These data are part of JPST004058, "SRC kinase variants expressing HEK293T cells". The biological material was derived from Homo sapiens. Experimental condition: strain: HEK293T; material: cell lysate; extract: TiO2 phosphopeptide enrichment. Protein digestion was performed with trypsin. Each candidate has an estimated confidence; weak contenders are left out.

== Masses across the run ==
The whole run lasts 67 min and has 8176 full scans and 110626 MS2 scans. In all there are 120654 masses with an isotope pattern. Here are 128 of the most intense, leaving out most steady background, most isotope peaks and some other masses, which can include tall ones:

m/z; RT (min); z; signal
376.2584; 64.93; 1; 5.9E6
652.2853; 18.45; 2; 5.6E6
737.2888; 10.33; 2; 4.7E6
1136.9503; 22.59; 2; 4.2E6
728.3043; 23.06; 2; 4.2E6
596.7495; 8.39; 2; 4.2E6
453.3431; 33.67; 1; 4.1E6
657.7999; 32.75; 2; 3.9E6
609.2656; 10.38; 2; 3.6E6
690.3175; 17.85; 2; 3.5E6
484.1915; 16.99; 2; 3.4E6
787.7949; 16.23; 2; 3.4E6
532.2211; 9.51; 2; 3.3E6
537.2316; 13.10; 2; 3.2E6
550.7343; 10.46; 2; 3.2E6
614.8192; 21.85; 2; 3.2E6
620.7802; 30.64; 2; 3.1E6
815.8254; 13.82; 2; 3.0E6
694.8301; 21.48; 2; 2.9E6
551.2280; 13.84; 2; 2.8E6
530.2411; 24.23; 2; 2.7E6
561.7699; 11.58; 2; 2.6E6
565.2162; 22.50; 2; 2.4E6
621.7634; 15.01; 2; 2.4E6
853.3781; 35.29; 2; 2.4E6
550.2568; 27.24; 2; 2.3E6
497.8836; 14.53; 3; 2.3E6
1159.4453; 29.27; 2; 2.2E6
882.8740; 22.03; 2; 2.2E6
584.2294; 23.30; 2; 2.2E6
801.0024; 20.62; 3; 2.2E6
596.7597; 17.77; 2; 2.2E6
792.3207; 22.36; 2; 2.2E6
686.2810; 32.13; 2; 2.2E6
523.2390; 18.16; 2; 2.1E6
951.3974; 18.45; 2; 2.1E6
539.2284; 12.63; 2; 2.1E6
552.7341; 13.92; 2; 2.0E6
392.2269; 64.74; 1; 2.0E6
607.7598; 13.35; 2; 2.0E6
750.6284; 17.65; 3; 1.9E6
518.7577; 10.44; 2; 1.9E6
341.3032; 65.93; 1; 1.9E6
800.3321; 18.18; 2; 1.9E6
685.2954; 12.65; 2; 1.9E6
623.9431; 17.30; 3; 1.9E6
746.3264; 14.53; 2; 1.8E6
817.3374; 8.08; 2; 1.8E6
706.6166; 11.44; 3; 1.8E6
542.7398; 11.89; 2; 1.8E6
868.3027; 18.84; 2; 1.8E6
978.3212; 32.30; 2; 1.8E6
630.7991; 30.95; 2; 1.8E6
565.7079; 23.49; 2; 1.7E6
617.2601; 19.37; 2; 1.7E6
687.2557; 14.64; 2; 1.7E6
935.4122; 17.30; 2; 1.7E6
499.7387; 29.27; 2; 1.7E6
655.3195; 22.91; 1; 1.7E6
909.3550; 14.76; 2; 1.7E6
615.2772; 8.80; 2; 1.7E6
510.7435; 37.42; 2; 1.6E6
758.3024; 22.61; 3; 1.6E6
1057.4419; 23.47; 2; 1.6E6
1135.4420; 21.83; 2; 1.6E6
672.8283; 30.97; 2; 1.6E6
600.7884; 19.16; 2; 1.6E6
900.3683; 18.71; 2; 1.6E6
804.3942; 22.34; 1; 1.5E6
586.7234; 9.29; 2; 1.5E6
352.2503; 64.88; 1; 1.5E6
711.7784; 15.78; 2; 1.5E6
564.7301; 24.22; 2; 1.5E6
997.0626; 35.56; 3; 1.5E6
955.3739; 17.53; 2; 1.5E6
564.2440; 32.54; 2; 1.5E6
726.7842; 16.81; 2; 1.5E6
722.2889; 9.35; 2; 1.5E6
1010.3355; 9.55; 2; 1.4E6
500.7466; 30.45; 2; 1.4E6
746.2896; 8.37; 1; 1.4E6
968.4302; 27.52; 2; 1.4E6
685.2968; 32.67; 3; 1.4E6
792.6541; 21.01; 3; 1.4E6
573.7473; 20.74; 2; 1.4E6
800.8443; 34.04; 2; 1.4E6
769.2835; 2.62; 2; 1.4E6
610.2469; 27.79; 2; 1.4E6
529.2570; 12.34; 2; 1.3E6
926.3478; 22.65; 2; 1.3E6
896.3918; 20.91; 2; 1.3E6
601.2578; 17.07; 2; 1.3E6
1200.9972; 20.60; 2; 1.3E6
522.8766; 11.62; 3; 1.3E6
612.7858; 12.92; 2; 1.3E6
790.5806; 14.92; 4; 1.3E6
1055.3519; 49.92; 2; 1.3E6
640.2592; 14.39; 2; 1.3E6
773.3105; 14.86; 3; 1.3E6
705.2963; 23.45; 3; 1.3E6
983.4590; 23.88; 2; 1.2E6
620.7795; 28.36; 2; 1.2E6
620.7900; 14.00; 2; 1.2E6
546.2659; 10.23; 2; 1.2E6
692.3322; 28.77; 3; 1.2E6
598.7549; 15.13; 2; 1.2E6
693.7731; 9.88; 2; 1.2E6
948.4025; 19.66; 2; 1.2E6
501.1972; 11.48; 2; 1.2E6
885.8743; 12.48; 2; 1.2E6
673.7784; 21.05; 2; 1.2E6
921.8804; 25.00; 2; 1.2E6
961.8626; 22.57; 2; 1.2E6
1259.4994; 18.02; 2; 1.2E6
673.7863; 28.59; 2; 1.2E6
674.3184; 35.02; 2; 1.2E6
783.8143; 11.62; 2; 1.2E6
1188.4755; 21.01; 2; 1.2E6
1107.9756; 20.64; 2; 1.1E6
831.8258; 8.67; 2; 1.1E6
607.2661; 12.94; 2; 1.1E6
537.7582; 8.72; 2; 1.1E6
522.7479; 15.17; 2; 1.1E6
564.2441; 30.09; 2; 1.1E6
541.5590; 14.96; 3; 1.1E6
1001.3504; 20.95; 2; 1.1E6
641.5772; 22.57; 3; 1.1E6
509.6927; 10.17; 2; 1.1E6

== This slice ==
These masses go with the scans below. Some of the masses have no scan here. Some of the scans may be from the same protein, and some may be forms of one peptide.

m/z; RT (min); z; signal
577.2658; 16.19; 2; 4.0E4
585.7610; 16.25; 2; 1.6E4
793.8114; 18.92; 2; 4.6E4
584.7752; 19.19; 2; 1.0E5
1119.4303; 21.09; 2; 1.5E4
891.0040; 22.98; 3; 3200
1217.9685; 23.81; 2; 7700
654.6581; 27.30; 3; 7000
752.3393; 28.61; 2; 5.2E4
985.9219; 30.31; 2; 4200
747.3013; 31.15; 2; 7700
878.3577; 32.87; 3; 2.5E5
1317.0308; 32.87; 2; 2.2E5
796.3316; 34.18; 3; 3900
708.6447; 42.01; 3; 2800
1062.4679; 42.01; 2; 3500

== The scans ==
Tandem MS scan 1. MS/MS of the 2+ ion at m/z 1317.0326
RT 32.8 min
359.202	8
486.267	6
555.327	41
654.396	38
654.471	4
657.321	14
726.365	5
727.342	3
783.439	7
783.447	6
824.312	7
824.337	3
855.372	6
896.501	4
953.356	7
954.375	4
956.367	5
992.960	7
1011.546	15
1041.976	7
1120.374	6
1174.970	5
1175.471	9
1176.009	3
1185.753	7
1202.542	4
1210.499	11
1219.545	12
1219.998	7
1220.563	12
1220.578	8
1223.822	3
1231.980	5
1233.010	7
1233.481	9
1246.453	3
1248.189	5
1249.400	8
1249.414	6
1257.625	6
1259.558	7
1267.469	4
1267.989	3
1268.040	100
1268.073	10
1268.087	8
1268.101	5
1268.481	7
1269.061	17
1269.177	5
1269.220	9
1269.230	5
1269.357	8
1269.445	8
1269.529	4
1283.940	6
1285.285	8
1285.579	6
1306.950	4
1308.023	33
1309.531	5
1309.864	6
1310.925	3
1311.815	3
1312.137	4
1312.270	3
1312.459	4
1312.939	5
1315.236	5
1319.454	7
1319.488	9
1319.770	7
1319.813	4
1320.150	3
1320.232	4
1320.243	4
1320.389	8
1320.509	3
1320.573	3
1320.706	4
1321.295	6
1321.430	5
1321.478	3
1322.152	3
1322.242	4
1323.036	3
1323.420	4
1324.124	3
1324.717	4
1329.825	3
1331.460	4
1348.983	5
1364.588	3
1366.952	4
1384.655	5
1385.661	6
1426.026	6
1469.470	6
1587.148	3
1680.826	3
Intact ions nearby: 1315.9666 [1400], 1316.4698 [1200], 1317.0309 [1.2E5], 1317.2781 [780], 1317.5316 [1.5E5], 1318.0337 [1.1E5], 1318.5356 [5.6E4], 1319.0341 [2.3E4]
What it could be: {"VADAKGDS[Phospho]ES[Phospho]EEDEDLEVPVPSR": "almost certain, 99%"}
Labelled peaks: 359.202 is y3, 555.327 is y5, 654.396 is y6, 657.321 is b7, 783.439 is y7, 824.312 is b8, 855.372 is b9-H3PO4, 953.356 is b9, 1011.546 is y9, 1120.374 is b10, 1231.980 is y21(2+), 1249.400 is b11, 1268.040 is prec-H3PO4(2+), 1308.023 is prec-H2O(2+), 1384.655 is y12, 1385.661 is y12+i

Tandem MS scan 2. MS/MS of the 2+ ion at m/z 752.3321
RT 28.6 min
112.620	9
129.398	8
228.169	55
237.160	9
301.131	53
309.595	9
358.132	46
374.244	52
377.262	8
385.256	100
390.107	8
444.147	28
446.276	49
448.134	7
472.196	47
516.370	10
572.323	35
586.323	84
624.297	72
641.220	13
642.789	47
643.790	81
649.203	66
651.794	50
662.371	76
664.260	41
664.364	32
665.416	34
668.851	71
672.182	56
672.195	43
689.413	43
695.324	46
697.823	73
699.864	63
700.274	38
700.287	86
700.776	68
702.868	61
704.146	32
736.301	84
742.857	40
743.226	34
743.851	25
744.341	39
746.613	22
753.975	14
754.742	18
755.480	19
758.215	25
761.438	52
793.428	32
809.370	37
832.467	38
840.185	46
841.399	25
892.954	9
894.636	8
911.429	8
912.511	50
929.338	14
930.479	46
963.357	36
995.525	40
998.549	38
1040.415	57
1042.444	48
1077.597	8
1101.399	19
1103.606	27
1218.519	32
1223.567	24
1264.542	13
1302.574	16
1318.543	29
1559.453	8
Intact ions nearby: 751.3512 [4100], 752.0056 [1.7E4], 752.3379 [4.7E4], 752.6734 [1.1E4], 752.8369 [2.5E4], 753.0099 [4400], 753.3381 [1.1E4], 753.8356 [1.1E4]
What it could be: {"GKY[Phospho]Y[Phospho]AVNYPLR": "highly likely, 90%"}
Labelled peaks: 385.256 is y3, 662.371 is y5, 672.182 is b4, 743.226 is b5, 761.438 is y6, 832.467 is y7, 1101.399 is b8-H2O, 1318.543 is y9

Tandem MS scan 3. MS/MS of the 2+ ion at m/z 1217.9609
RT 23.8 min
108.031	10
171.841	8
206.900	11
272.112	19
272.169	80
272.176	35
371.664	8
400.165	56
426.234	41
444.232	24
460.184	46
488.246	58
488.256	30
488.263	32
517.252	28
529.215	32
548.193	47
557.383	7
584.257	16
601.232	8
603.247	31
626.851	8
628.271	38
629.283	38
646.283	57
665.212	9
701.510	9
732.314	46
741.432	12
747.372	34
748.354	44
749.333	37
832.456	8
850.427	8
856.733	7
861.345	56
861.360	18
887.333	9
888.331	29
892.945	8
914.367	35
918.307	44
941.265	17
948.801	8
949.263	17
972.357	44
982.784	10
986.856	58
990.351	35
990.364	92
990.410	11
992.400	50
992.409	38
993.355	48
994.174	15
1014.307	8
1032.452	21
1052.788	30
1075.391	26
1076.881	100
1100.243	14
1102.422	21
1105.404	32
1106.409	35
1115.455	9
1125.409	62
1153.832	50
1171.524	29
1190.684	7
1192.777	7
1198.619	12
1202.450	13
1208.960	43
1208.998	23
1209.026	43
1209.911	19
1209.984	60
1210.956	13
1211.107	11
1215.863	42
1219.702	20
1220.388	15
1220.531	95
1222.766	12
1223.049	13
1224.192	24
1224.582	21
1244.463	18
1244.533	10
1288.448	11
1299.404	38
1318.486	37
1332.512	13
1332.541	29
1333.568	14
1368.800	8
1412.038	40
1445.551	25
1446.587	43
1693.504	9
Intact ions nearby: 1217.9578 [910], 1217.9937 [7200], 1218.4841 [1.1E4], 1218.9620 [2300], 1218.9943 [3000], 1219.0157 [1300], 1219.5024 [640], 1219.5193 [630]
What it could be: {"VSVC[Carbamidomethyl]AETY[Phospho]NPDEEEEDTDPR": "highly likely, 90%"}
Labelled peaks: 272.169 is y2, 460.184 is VC[Carbamidomethyl]AE internal, 488.246 is y4, 517.252 is b5, 628.271 is b6-H2O, 646.283 is b6, 732.314 is y6, 861.360 is y7, 972.357 is b8-H2O, 986.856 is y16-NH3(2+), 990.364 is b8, 990.410 is y8, 1075.391 is y17(2+), 1102.422 is y9-NH3, 1208.960 is prec-H2O(2+), 1445.551 is b12

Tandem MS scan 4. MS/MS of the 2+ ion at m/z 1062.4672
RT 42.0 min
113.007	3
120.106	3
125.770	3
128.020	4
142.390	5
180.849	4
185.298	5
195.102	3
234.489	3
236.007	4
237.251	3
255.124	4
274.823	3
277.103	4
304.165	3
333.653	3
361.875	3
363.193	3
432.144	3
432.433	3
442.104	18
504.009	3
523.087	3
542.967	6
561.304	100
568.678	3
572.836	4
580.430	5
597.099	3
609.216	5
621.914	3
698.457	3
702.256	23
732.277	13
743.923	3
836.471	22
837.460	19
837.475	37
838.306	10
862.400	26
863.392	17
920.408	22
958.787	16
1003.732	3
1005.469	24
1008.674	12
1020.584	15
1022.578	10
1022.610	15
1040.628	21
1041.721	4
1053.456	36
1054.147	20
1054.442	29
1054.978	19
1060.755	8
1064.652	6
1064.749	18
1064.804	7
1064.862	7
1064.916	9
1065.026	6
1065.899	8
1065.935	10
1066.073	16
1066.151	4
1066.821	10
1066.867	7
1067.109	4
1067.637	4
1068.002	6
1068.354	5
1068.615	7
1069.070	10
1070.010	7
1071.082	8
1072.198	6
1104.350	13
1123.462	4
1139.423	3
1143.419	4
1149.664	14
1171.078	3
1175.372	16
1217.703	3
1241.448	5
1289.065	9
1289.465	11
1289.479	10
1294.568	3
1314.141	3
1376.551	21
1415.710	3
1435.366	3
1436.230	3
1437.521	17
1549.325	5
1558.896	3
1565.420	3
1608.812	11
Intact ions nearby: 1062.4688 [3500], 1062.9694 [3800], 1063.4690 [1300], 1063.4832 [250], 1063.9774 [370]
What it could be: {"DGIDDESY[Phospho]EAIFKPVMSK": "more likely than not, 75%", "DGIDDES[Phospho]YEAIFKPVMSK": "less likely, 10%"}
Labelled peaks (first sequence): 561.304 is y5, 732.277 is b7, 836.471 is y7, 862.400 is y14(2+), 1020.584 is y9, 1053.456 is prec-H2O(2+), 1104.350 is b9, 1175.372 is b10

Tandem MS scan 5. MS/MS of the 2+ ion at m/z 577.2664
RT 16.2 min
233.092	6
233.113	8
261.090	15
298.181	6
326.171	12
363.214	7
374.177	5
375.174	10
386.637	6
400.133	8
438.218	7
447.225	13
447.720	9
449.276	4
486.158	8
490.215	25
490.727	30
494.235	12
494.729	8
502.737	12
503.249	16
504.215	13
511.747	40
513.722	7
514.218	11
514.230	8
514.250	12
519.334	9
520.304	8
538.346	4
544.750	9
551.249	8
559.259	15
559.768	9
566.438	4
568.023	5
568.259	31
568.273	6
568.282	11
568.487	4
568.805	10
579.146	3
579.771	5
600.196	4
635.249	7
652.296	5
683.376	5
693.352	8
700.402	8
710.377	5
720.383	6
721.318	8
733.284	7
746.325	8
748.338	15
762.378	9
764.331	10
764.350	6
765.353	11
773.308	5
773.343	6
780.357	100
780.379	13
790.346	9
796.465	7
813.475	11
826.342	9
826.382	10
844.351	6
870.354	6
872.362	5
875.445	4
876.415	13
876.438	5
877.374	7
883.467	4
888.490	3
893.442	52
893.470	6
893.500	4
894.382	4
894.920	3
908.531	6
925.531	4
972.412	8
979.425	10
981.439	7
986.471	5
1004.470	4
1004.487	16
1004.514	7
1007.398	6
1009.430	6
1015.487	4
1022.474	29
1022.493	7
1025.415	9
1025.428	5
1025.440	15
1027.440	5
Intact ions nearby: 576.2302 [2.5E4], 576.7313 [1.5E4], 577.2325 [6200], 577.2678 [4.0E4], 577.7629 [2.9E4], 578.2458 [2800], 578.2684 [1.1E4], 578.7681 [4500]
What it could be: {"MEIY[Phospho]RPHK": "almost certain, 99%"}
Labelled peaks: 233.092 is a2, 261.090 is b2, 363.214 is y3-H2O, 374.177 is b3, 447.225 is y6(2+), 502.737 is y7-H2O(2+), 504.215 is b7(2+), 511.747 is y7(2+), 520.304 is y4-NH3, 568.259 is prec-H2O(2+), 773.308 is b5, 780.357 is y5, 870.354 is b6, 876.415 is y6-NH3, 893.442 is y6, 1004.470 is y7-H2O, 1022.474 is y7

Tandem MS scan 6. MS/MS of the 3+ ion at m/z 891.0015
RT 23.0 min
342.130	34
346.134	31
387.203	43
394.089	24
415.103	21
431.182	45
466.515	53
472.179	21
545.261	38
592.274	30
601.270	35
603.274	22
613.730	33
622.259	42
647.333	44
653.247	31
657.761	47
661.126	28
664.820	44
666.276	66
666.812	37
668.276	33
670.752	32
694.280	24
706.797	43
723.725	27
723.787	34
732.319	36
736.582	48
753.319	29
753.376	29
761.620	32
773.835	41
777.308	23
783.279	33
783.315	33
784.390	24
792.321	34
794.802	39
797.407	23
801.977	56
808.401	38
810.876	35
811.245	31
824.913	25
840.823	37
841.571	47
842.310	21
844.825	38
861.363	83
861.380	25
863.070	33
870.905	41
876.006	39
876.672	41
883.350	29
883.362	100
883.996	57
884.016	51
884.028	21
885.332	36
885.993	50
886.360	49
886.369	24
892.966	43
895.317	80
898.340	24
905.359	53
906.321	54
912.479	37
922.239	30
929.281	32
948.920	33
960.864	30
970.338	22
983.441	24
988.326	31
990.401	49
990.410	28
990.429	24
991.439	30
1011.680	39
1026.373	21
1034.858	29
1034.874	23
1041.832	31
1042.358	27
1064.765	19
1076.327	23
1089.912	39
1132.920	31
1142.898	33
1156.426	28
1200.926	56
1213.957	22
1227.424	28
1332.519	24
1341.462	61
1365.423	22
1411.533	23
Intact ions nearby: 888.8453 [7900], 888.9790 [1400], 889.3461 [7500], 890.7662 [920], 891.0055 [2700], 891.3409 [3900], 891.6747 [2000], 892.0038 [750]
Against scan 3, the neutral mass is about 236.08 Da heavier. Shared peaks include that scan's y6, y7 and y8. Shifted by that mass: that scan's b5 to 753.319 (b6 here).
What it could be: {"RVS[Phospho]VC[Carbamidomethyl]AETY[Phospho]NPDEEEEDTDPR": "more likely than not, 75%", "RVS[Phospho]VC[Carbamidomethyl]AET[Phospho]YNPDEEEEDTDPR": "less likely, 15%", "other": "less likely, 10%"}
Labelled peaks (first sequence): 342.130 is PDE internal, 387.203 is y3, 431.182 is y7(2+), 603.274 is y5, 613.730 is b9(2+), 657.761 is y11-NH3(2+), 666.276 is y11(2+), 670.752 is b10(2+), 732.319 is y6, 753.319 is b6, 784.390 is b7-H3PO4, 792.321 is b13-H3PO4(2+), 861.363 is y7, 885.332 is prec-NH3(3+), 895.317 is y14(2+), 970.338 is b15(2+), 990.401 is y8, 1034.858 is b16(2+), 1142.898 is b18(2+)

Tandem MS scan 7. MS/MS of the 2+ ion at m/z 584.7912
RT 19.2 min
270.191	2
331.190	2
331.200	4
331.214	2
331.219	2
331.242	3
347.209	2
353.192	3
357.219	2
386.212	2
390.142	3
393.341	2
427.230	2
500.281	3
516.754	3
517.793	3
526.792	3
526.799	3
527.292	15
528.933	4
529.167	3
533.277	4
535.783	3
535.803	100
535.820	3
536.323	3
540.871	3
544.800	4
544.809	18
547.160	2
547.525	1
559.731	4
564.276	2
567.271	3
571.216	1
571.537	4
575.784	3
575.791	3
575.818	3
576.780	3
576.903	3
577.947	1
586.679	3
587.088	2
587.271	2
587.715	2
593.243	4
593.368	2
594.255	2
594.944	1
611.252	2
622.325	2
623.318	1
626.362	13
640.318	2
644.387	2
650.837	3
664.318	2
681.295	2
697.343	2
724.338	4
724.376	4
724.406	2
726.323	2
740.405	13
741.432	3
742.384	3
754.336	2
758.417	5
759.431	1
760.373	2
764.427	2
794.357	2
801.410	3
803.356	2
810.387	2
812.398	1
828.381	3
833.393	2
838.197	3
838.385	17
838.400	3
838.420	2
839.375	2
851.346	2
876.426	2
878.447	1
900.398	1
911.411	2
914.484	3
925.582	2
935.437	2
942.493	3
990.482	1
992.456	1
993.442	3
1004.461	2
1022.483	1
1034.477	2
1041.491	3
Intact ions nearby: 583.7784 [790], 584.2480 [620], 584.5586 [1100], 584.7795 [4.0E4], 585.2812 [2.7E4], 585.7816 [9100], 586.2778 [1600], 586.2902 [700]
What it could be: {"RLSS[Phospho]SLNPSK": "about even, 45%", "RLS[Phospho]SSLNPSK": "less likely, 30%", "RLSSS[Phospho]LNPSK": "less likely, 25%"}
Labelled peaks (first sequence): 270.191 is b2, 331.200 is y3, 357.219 is b3, 427.230 is y4-H2O, 535.803 is prec-H3PO4(2+), 575.784 is prec-H2O(2+), 593.243 is b5-H2O, 611.252 is b5, 626.362 is b6-H3PO4, 724.338 is b6, 740.405 is b7-H3PO4, 794.357 is y7-H2O, 801.410 is y8-H3PO4, 810.387 is a7, 838.385 is b7, 914.484 is y9-H3PO4, 935.437 is b8, 1004.461 is b9-H2O, 1022.483 is b9

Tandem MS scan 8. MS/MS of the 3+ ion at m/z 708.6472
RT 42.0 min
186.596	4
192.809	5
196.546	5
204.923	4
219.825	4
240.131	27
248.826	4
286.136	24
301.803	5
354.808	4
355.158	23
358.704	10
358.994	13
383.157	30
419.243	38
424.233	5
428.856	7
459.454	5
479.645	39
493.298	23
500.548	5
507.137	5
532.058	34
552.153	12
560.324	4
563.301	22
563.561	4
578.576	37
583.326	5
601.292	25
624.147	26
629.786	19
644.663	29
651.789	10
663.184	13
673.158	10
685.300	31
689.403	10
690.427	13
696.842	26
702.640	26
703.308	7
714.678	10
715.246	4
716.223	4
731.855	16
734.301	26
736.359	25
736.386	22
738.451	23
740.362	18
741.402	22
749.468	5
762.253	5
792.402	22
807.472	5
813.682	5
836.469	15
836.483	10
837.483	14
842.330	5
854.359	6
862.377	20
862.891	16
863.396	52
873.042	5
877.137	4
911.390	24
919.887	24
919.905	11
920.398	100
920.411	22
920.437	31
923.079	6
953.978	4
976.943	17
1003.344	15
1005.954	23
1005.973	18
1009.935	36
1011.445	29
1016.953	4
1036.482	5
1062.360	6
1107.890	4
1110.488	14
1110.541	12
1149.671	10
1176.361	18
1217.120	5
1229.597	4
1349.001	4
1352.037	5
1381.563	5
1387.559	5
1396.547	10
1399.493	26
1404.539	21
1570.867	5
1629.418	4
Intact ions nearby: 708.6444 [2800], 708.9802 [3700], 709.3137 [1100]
What it could be: {"DGIDDESY[Phospho]EAIFKPVMSK": "highly likely, 90%"}
Labelled peaks: 286.136 is b3, 383.157 is b4-H2O, 689.403 is y6, 696.842 is y11(2+), 702.640 is prec-H2O(3+), 740.362 is y12(2+), 836.469 is y7, 862.377 is y14(2+), 911.390 is y15-NH3(2+), 919.905 is y15(2+), 920.411 is y15(2+)+i

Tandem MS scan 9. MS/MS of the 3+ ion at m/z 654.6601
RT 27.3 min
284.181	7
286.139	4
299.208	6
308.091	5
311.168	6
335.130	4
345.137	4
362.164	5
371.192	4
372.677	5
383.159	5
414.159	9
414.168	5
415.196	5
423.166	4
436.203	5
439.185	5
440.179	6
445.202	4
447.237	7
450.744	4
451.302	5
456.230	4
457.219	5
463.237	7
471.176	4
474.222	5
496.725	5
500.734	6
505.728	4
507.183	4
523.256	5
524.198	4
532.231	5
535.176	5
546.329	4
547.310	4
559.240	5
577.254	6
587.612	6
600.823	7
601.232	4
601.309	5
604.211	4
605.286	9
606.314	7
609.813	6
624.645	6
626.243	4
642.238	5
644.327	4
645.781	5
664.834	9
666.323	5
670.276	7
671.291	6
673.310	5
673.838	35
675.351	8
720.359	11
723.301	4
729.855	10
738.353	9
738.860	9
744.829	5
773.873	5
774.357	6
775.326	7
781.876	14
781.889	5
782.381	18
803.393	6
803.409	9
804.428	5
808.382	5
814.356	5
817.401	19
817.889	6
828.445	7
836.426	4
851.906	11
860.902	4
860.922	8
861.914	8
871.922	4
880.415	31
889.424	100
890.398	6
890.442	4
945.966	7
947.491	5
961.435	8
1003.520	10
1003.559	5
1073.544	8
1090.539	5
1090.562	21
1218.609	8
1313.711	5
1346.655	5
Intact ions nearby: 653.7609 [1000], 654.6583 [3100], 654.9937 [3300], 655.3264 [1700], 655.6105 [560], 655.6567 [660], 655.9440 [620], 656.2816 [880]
What it could be: {"AIGSASEGAQSSLQEVYHK": "almost certain, 99%"}
Labelled peaks: 311.168 is b4-H2O, 371.192 is LQE internal, 447.237 is y3, 609.813 is y10(2+), 664.834 is y12-H2O(2+), 673.310 is b8, 673.838 is y12(2+), 675.351 is y5, 729.855 is y13-NH3(2+), 738.353 is y13(2+), 738.860 is y13(2+)+i, 781.876 is y14(2+), 782.381 is y14(2+)+i, 803.409 is y6, 808.382 is y15-H2O(2+), 817.401 is y15(2+), 851.906 is y16-H2O(2+), 860.902 is y16(2+), 880.415 is y17-H2O(2+), 889.424 is y17(2+), 945.966 is y18(2+), 1003.520 is y8, 1073.544 is y9-NH3, 1090.562 is y9, 1218.609 is y10, 1346.655 is y12

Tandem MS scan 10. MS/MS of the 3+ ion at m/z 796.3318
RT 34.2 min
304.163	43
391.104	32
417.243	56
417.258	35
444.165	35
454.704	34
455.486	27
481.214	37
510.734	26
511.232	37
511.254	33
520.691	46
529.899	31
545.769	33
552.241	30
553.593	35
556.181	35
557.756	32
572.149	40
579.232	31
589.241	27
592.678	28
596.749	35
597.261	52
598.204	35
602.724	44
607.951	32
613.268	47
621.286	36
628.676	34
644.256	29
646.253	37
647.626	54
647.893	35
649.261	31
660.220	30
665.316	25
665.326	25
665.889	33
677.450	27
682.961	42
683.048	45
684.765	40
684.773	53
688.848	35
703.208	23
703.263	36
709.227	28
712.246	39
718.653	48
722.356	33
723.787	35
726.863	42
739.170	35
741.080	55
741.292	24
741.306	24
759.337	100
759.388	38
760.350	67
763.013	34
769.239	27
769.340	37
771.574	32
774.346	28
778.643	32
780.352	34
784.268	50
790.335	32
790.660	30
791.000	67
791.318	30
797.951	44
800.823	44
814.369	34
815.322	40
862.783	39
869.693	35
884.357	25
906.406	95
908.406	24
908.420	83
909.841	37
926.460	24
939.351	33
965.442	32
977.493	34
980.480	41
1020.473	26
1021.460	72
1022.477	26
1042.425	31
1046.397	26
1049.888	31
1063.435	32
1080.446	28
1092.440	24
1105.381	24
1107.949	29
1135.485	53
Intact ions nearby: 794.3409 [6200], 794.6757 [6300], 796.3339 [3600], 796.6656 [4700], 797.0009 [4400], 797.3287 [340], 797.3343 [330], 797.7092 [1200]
What it could be: {"ADEHVIDQGDDGDNFY[Phospho]VIER": "almost certain, 99%"}
Labelled peaks: 304.163 is y2, 417.243 is y3, 454.704 is b8(2+), 510.734 is y7(2+), 552.241 is b5, 589.241 is b11-H2O(2+), 596.749 is y9(2+), 665.326 is b6, 703.263 is y11-NH3(2+), 741.292 is b14(2+), 759.337 is y5, 780.352 is b7, 790.335 is prec-H2O(3+), 790.660 is prec-NH3(3+), 791.000 is prec-NH3(3+)+i, 906.406 is y6, 908.406 is b8, 965.442 is b9, 1020.473 is y7, 1042.425 is b18(2+), 1063.435 is b10-NH3, 1080.446 is b10, 1092.440 is y18-NH3(2+), 1135.485 is y8

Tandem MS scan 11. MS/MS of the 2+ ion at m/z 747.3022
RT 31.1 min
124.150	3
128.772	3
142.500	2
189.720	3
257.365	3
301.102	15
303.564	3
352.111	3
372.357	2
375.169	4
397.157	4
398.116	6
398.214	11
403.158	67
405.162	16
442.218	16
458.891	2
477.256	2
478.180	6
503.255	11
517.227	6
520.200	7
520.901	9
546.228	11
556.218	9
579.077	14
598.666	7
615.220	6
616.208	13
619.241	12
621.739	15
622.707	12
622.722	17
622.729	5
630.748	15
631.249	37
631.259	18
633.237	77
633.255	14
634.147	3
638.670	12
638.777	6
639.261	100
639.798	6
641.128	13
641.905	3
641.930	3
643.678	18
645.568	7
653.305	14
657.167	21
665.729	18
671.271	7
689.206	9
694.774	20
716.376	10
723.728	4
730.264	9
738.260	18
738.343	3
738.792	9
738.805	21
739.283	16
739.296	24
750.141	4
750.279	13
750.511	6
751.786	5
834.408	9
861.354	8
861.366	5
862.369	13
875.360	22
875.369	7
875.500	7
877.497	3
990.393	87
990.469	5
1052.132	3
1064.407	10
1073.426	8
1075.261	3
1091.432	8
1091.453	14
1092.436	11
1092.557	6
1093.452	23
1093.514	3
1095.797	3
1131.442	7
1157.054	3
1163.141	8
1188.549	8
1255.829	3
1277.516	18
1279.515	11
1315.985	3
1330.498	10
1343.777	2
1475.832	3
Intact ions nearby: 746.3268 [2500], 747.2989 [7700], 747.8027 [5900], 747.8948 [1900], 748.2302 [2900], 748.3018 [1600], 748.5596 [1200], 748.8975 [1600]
What it could be: {"SEWTDELNTY[Phospho]R": "highly likely, 95%"}
Labelled peaks: 375.169 is a3, 403.158 is b3, 546.228 is y8(2+), 615.220 is y4-H2O, 616.208 is y4-NH3, 619.241 is b5, 630.748 is y9-NH3(2+), 633.237 is y4, 639.261 is y9(2+), 694.774 is y10-H2O(2+), 730.264 is b6-H2O, 738.792 is prec-NH3(2+), 861.366 is b7, 875.369 is y6, 990.393 is y7, 1073.426 is y8-H2O, 1091.432 is y8, 1092.436 is y8+i, 1277.516 is y9

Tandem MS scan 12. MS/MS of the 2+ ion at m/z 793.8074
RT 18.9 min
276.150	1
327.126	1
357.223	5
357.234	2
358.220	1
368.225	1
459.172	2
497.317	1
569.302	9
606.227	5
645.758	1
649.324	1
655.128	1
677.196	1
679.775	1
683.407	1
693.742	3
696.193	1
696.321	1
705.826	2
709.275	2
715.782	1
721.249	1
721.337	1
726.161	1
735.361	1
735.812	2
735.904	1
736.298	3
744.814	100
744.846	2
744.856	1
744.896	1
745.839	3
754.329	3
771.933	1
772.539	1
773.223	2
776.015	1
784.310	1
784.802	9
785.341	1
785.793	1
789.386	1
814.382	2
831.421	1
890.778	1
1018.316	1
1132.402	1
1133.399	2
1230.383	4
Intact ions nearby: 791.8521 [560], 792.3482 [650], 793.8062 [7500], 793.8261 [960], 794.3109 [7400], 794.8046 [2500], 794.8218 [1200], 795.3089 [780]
What it could be: {"SIRPDNMS[Phospho]EY[Phospho]SK": "about even, 50%", "SIRPDNMSEY[Phospho]S[Phospho]K": "less likely, 25%", "SIRPDNMS[Phospho]EYS[Phospho]K": "less likely, 15%"}
Labelled peaks (first sequence): 357.223 is b3, 459.172 is y3-H2O, 569.302 is b5, 606.227 is y4, 693.742 is y10(2+), 744.814 is prec-H3PO4(2+), 773.223 is y5, 784.802 is prec-H2O(2+), 814.382 is b7, 1018.316 is y7, 1132.402 is y9-H3PO4, 1133.399 is y9-H3PO4+i, 1230.383 is y9

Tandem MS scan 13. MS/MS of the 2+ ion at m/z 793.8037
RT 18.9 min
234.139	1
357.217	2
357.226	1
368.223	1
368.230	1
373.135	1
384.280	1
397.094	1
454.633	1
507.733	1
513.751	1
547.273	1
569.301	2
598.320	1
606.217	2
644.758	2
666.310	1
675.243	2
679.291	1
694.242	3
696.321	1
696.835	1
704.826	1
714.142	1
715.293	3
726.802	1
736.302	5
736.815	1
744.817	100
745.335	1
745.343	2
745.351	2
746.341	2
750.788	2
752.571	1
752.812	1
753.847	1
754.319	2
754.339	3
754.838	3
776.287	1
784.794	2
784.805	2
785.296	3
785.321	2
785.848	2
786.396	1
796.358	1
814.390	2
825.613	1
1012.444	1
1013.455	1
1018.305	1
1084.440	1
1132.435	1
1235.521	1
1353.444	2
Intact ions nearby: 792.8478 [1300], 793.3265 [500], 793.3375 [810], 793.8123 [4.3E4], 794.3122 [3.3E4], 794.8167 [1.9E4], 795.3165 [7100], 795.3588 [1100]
What it could be: {"SIRPDNMS[Phospho]EY[Phospho]SK": "highly likely, 85%", "SIRPDNMS[Phospho]EYS[Phospho]K": "less likely, 10%"}
Labelled peaks (first sequence): 357.226 is b3, 569.301 is b5, 606.217 is y4, 644.758 is y10-H3PO4(2+), 666.310 is b6-NH3, 675.243 is y5-H3PO4, 744.817 is prec-H3PO4(2+), 784.794 is prec-H2O(2+), 785.296 is prec-NH3(2+), 786.396 is a7, 814.390 is b7, 1012.444 is b9-H3PO4, 1013.455 is b9-H3PO4+i, 1018.305 is y7, 1353.444 is b10

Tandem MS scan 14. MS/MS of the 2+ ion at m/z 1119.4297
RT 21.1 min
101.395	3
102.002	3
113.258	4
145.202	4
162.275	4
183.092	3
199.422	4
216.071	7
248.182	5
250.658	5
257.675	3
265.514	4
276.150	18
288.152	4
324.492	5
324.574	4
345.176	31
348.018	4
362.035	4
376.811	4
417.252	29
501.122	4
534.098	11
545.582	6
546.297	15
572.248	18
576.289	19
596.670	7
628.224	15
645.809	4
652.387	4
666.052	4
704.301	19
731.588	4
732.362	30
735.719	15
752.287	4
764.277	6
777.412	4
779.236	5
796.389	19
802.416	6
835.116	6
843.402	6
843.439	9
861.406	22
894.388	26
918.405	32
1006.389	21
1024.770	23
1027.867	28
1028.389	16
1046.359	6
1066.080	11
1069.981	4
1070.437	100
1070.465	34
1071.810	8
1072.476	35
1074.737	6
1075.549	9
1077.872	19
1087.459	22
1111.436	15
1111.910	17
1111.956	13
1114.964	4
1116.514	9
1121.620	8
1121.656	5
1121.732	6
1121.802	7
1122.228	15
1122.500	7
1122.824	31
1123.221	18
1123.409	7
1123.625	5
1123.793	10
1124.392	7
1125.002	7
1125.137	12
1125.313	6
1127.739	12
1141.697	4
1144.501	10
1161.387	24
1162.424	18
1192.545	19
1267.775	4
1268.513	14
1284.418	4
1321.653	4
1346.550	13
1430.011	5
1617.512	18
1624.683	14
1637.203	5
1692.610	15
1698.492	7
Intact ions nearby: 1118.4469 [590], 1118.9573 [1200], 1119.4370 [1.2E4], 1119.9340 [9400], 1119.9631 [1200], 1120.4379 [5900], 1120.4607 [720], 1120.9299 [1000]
What it could be: {"IAC[Carbamidomethyl]EEEFS[Phospho]DSEEEGEGGRK": "more likely than not, 75%", "IAC[Carbamidomethyl]EEEFSDS[Phospho]EEEGEGGRK": "less likely, 15%"}
Labelled peaks (first sequence): 417.252 is y4, 546.297 is y5, 732.362 is y7, 843.402 is y8-H2O, 861.406 is y8, 1046.359 is b8, 1070.437 is prec-H3PO4(2+), 1161.387 is b9, 1617.512 is b13-H2O

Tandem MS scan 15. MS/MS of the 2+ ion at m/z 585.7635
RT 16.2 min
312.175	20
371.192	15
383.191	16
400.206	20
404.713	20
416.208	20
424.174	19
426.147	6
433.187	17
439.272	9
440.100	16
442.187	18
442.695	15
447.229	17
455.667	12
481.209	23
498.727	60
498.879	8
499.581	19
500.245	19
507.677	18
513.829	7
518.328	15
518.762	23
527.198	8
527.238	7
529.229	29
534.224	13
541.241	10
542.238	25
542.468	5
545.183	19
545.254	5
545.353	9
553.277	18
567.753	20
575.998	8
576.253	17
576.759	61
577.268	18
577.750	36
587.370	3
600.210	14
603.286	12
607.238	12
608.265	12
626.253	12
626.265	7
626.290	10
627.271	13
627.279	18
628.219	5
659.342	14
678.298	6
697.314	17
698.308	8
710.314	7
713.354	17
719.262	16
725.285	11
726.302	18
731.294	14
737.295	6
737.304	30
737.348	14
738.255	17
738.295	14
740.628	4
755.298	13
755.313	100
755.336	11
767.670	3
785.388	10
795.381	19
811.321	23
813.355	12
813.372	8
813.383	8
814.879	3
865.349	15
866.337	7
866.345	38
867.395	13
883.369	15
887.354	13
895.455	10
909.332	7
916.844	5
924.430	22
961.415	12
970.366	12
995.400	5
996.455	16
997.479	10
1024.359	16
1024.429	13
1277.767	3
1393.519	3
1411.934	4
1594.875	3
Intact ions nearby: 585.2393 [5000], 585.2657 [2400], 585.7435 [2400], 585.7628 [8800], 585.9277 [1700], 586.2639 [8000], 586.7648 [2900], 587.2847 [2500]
What it could be: {"SSLQEVY[Phospho]HK": "almost certain, 99%"}
Labelled peaks: 371.192 is LQE internal, 416.208 is b4, 433.187 is y6-H2O(2+), 442.187 is y6(2+), 498.727 is y7(2+), 527.198 is y3, 527.238 is b5-H2O, 542.238 is y8(2+), 545.254 is b5, 576.759 is prec-H2O(2+), 626.265 is y4, 737.304 is y5-H2O, 738.295 is y5-NH3, 755.313 is y5, 865.349 is y6-H2O, 866.345 is y6-NH3, 883.369 is y6, 887.354 is b7, 996.455 is y7, 1024.429 is b8

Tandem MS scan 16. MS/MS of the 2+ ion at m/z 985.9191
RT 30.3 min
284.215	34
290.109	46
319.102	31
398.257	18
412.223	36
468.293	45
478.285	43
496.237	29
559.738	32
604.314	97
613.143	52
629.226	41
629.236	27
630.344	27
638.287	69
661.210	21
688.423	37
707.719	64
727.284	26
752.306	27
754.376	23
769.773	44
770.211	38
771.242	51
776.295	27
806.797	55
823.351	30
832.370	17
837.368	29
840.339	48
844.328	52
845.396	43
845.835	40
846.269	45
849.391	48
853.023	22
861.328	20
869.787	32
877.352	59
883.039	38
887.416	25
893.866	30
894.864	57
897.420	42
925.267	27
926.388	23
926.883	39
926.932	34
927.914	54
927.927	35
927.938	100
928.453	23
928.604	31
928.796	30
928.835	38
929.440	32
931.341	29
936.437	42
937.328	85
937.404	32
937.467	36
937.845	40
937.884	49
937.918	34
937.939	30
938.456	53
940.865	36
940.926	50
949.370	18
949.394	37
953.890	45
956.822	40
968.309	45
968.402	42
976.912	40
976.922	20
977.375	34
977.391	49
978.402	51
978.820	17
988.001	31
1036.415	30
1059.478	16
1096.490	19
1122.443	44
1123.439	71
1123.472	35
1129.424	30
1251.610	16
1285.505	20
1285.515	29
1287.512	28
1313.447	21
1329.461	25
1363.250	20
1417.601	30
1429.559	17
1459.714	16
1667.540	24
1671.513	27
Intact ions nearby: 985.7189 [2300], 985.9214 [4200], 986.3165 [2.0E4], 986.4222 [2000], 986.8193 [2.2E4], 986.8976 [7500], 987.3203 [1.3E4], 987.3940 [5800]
What it could be: {"ALVNC[Carbamidomethyl]QYSSATFS[Phospho]TGER": "about even, 50%", "ALVNC[Carbamidomethyl]QYSSATFST[Phospho]GER": "about even, 40%"}
Labelled peaks (first sequence): 629.226 is y5, 776.295 is y6, 832.370 is b7-NH3, 844.328 is y14(2+), 849.391 is b7, 877.352 is y7, 893.866 is y15(2+), 931.341 is y8-NH3, 936.437 is b8, 976.912 is prec-H2O(2+), 977.391 is prec-NH3(2+), 1122.443 is y10, 1285.505 is y11

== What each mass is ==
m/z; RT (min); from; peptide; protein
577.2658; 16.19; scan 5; MEIY[Phospho]RPHK; HDAC1 (or a close relative)
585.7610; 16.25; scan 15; SSLQEVY[Phospho]HK; PSMA5
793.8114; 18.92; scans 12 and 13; SIRPDNMS[Phospho]EY[Phospho]SK (site uncertain); HDAC1 (or a close relative)
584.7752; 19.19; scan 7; RLSS[Phospho]SLNPSK (site uncertain); ATR
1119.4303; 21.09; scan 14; IAC[Carbamidomethyl]EEEFS[Phospho]DSEEEGEGGRK (site uncertain); HDAC1
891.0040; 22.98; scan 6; RVS[Phospho]VC[Carbamidomethyl]AETY[Phospho]NPDEEEEDTDPR (site uncertain); PRKAR2A
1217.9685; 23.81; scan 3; VSVC[Carbamidomethyl]AETY[Phospho]NPDEEEEDTDPR; PRKAR2A
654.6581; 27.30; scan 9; AIGSASEGAQSSLQEVYHK; PSMA5
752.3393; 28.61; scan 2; GKY[Phospho]Y[Phospho]AVNYPLR; HDAC1
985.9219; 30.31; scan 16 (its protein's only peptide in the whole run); ALVNC[Carbamidomethyl]QYSSATFS[Phospho]TGER (site uncertain); EXOSC4 (rests on one peptide)
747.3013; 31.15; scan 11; SEWTDELNTY[Phospho]R; ATR
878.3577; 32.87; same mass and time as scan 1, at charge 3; VADAKGDS[Phospho]ES[Phospho]EEDEDLEVPVPSR; PRKAR2A
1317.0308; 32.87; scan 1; VADAKGDS[Phospho]ES[Phospho]EEDEDLEVPVPSR; PRKAR2A
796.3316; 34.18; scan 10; ADEHVIDQGDDGDNFY[Phospho]VIER; PRKAR2A
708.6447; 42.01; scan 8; DGIDDESY[Phospho]EAIFKPVMSK; HDAC1
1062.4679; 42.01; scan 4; DGIDDESY[Phospho]EAIFKPVMSK (site uncertain); HDAC1

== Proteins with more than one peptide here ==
- Scans 1, 3, 6 and 10: 4 peptides of cAMP-dependent protein kinase type II-alpha regulatory subunit (PRKAR2A, P13861). These scans cover residues 71-93, 97-117 and 162-181 of its 404 residues.
- Scans 2, 4, 5, 8, 12, 13 and 14: 5 peptides of Histone deacetylase 1 (HDAC1, Q13547). These scans cover residues 51-58, 78-89, 219-247 and 414-432 of its 482 residues. 2 of the peptides could also come from a close relative.
- Scans 7 and 11: 2 peptides of Serine/threonine-protein kinase ATR (ATR, Q13535). These scans cover residues 433-442 and 1764-1774 of its 2644 residues.
- Scans 9 and 15: 2 peptides of Proteasome subunit alpha type-5 (PSMA5, P28066). These scans cover residues 169-187 of its 241 residues.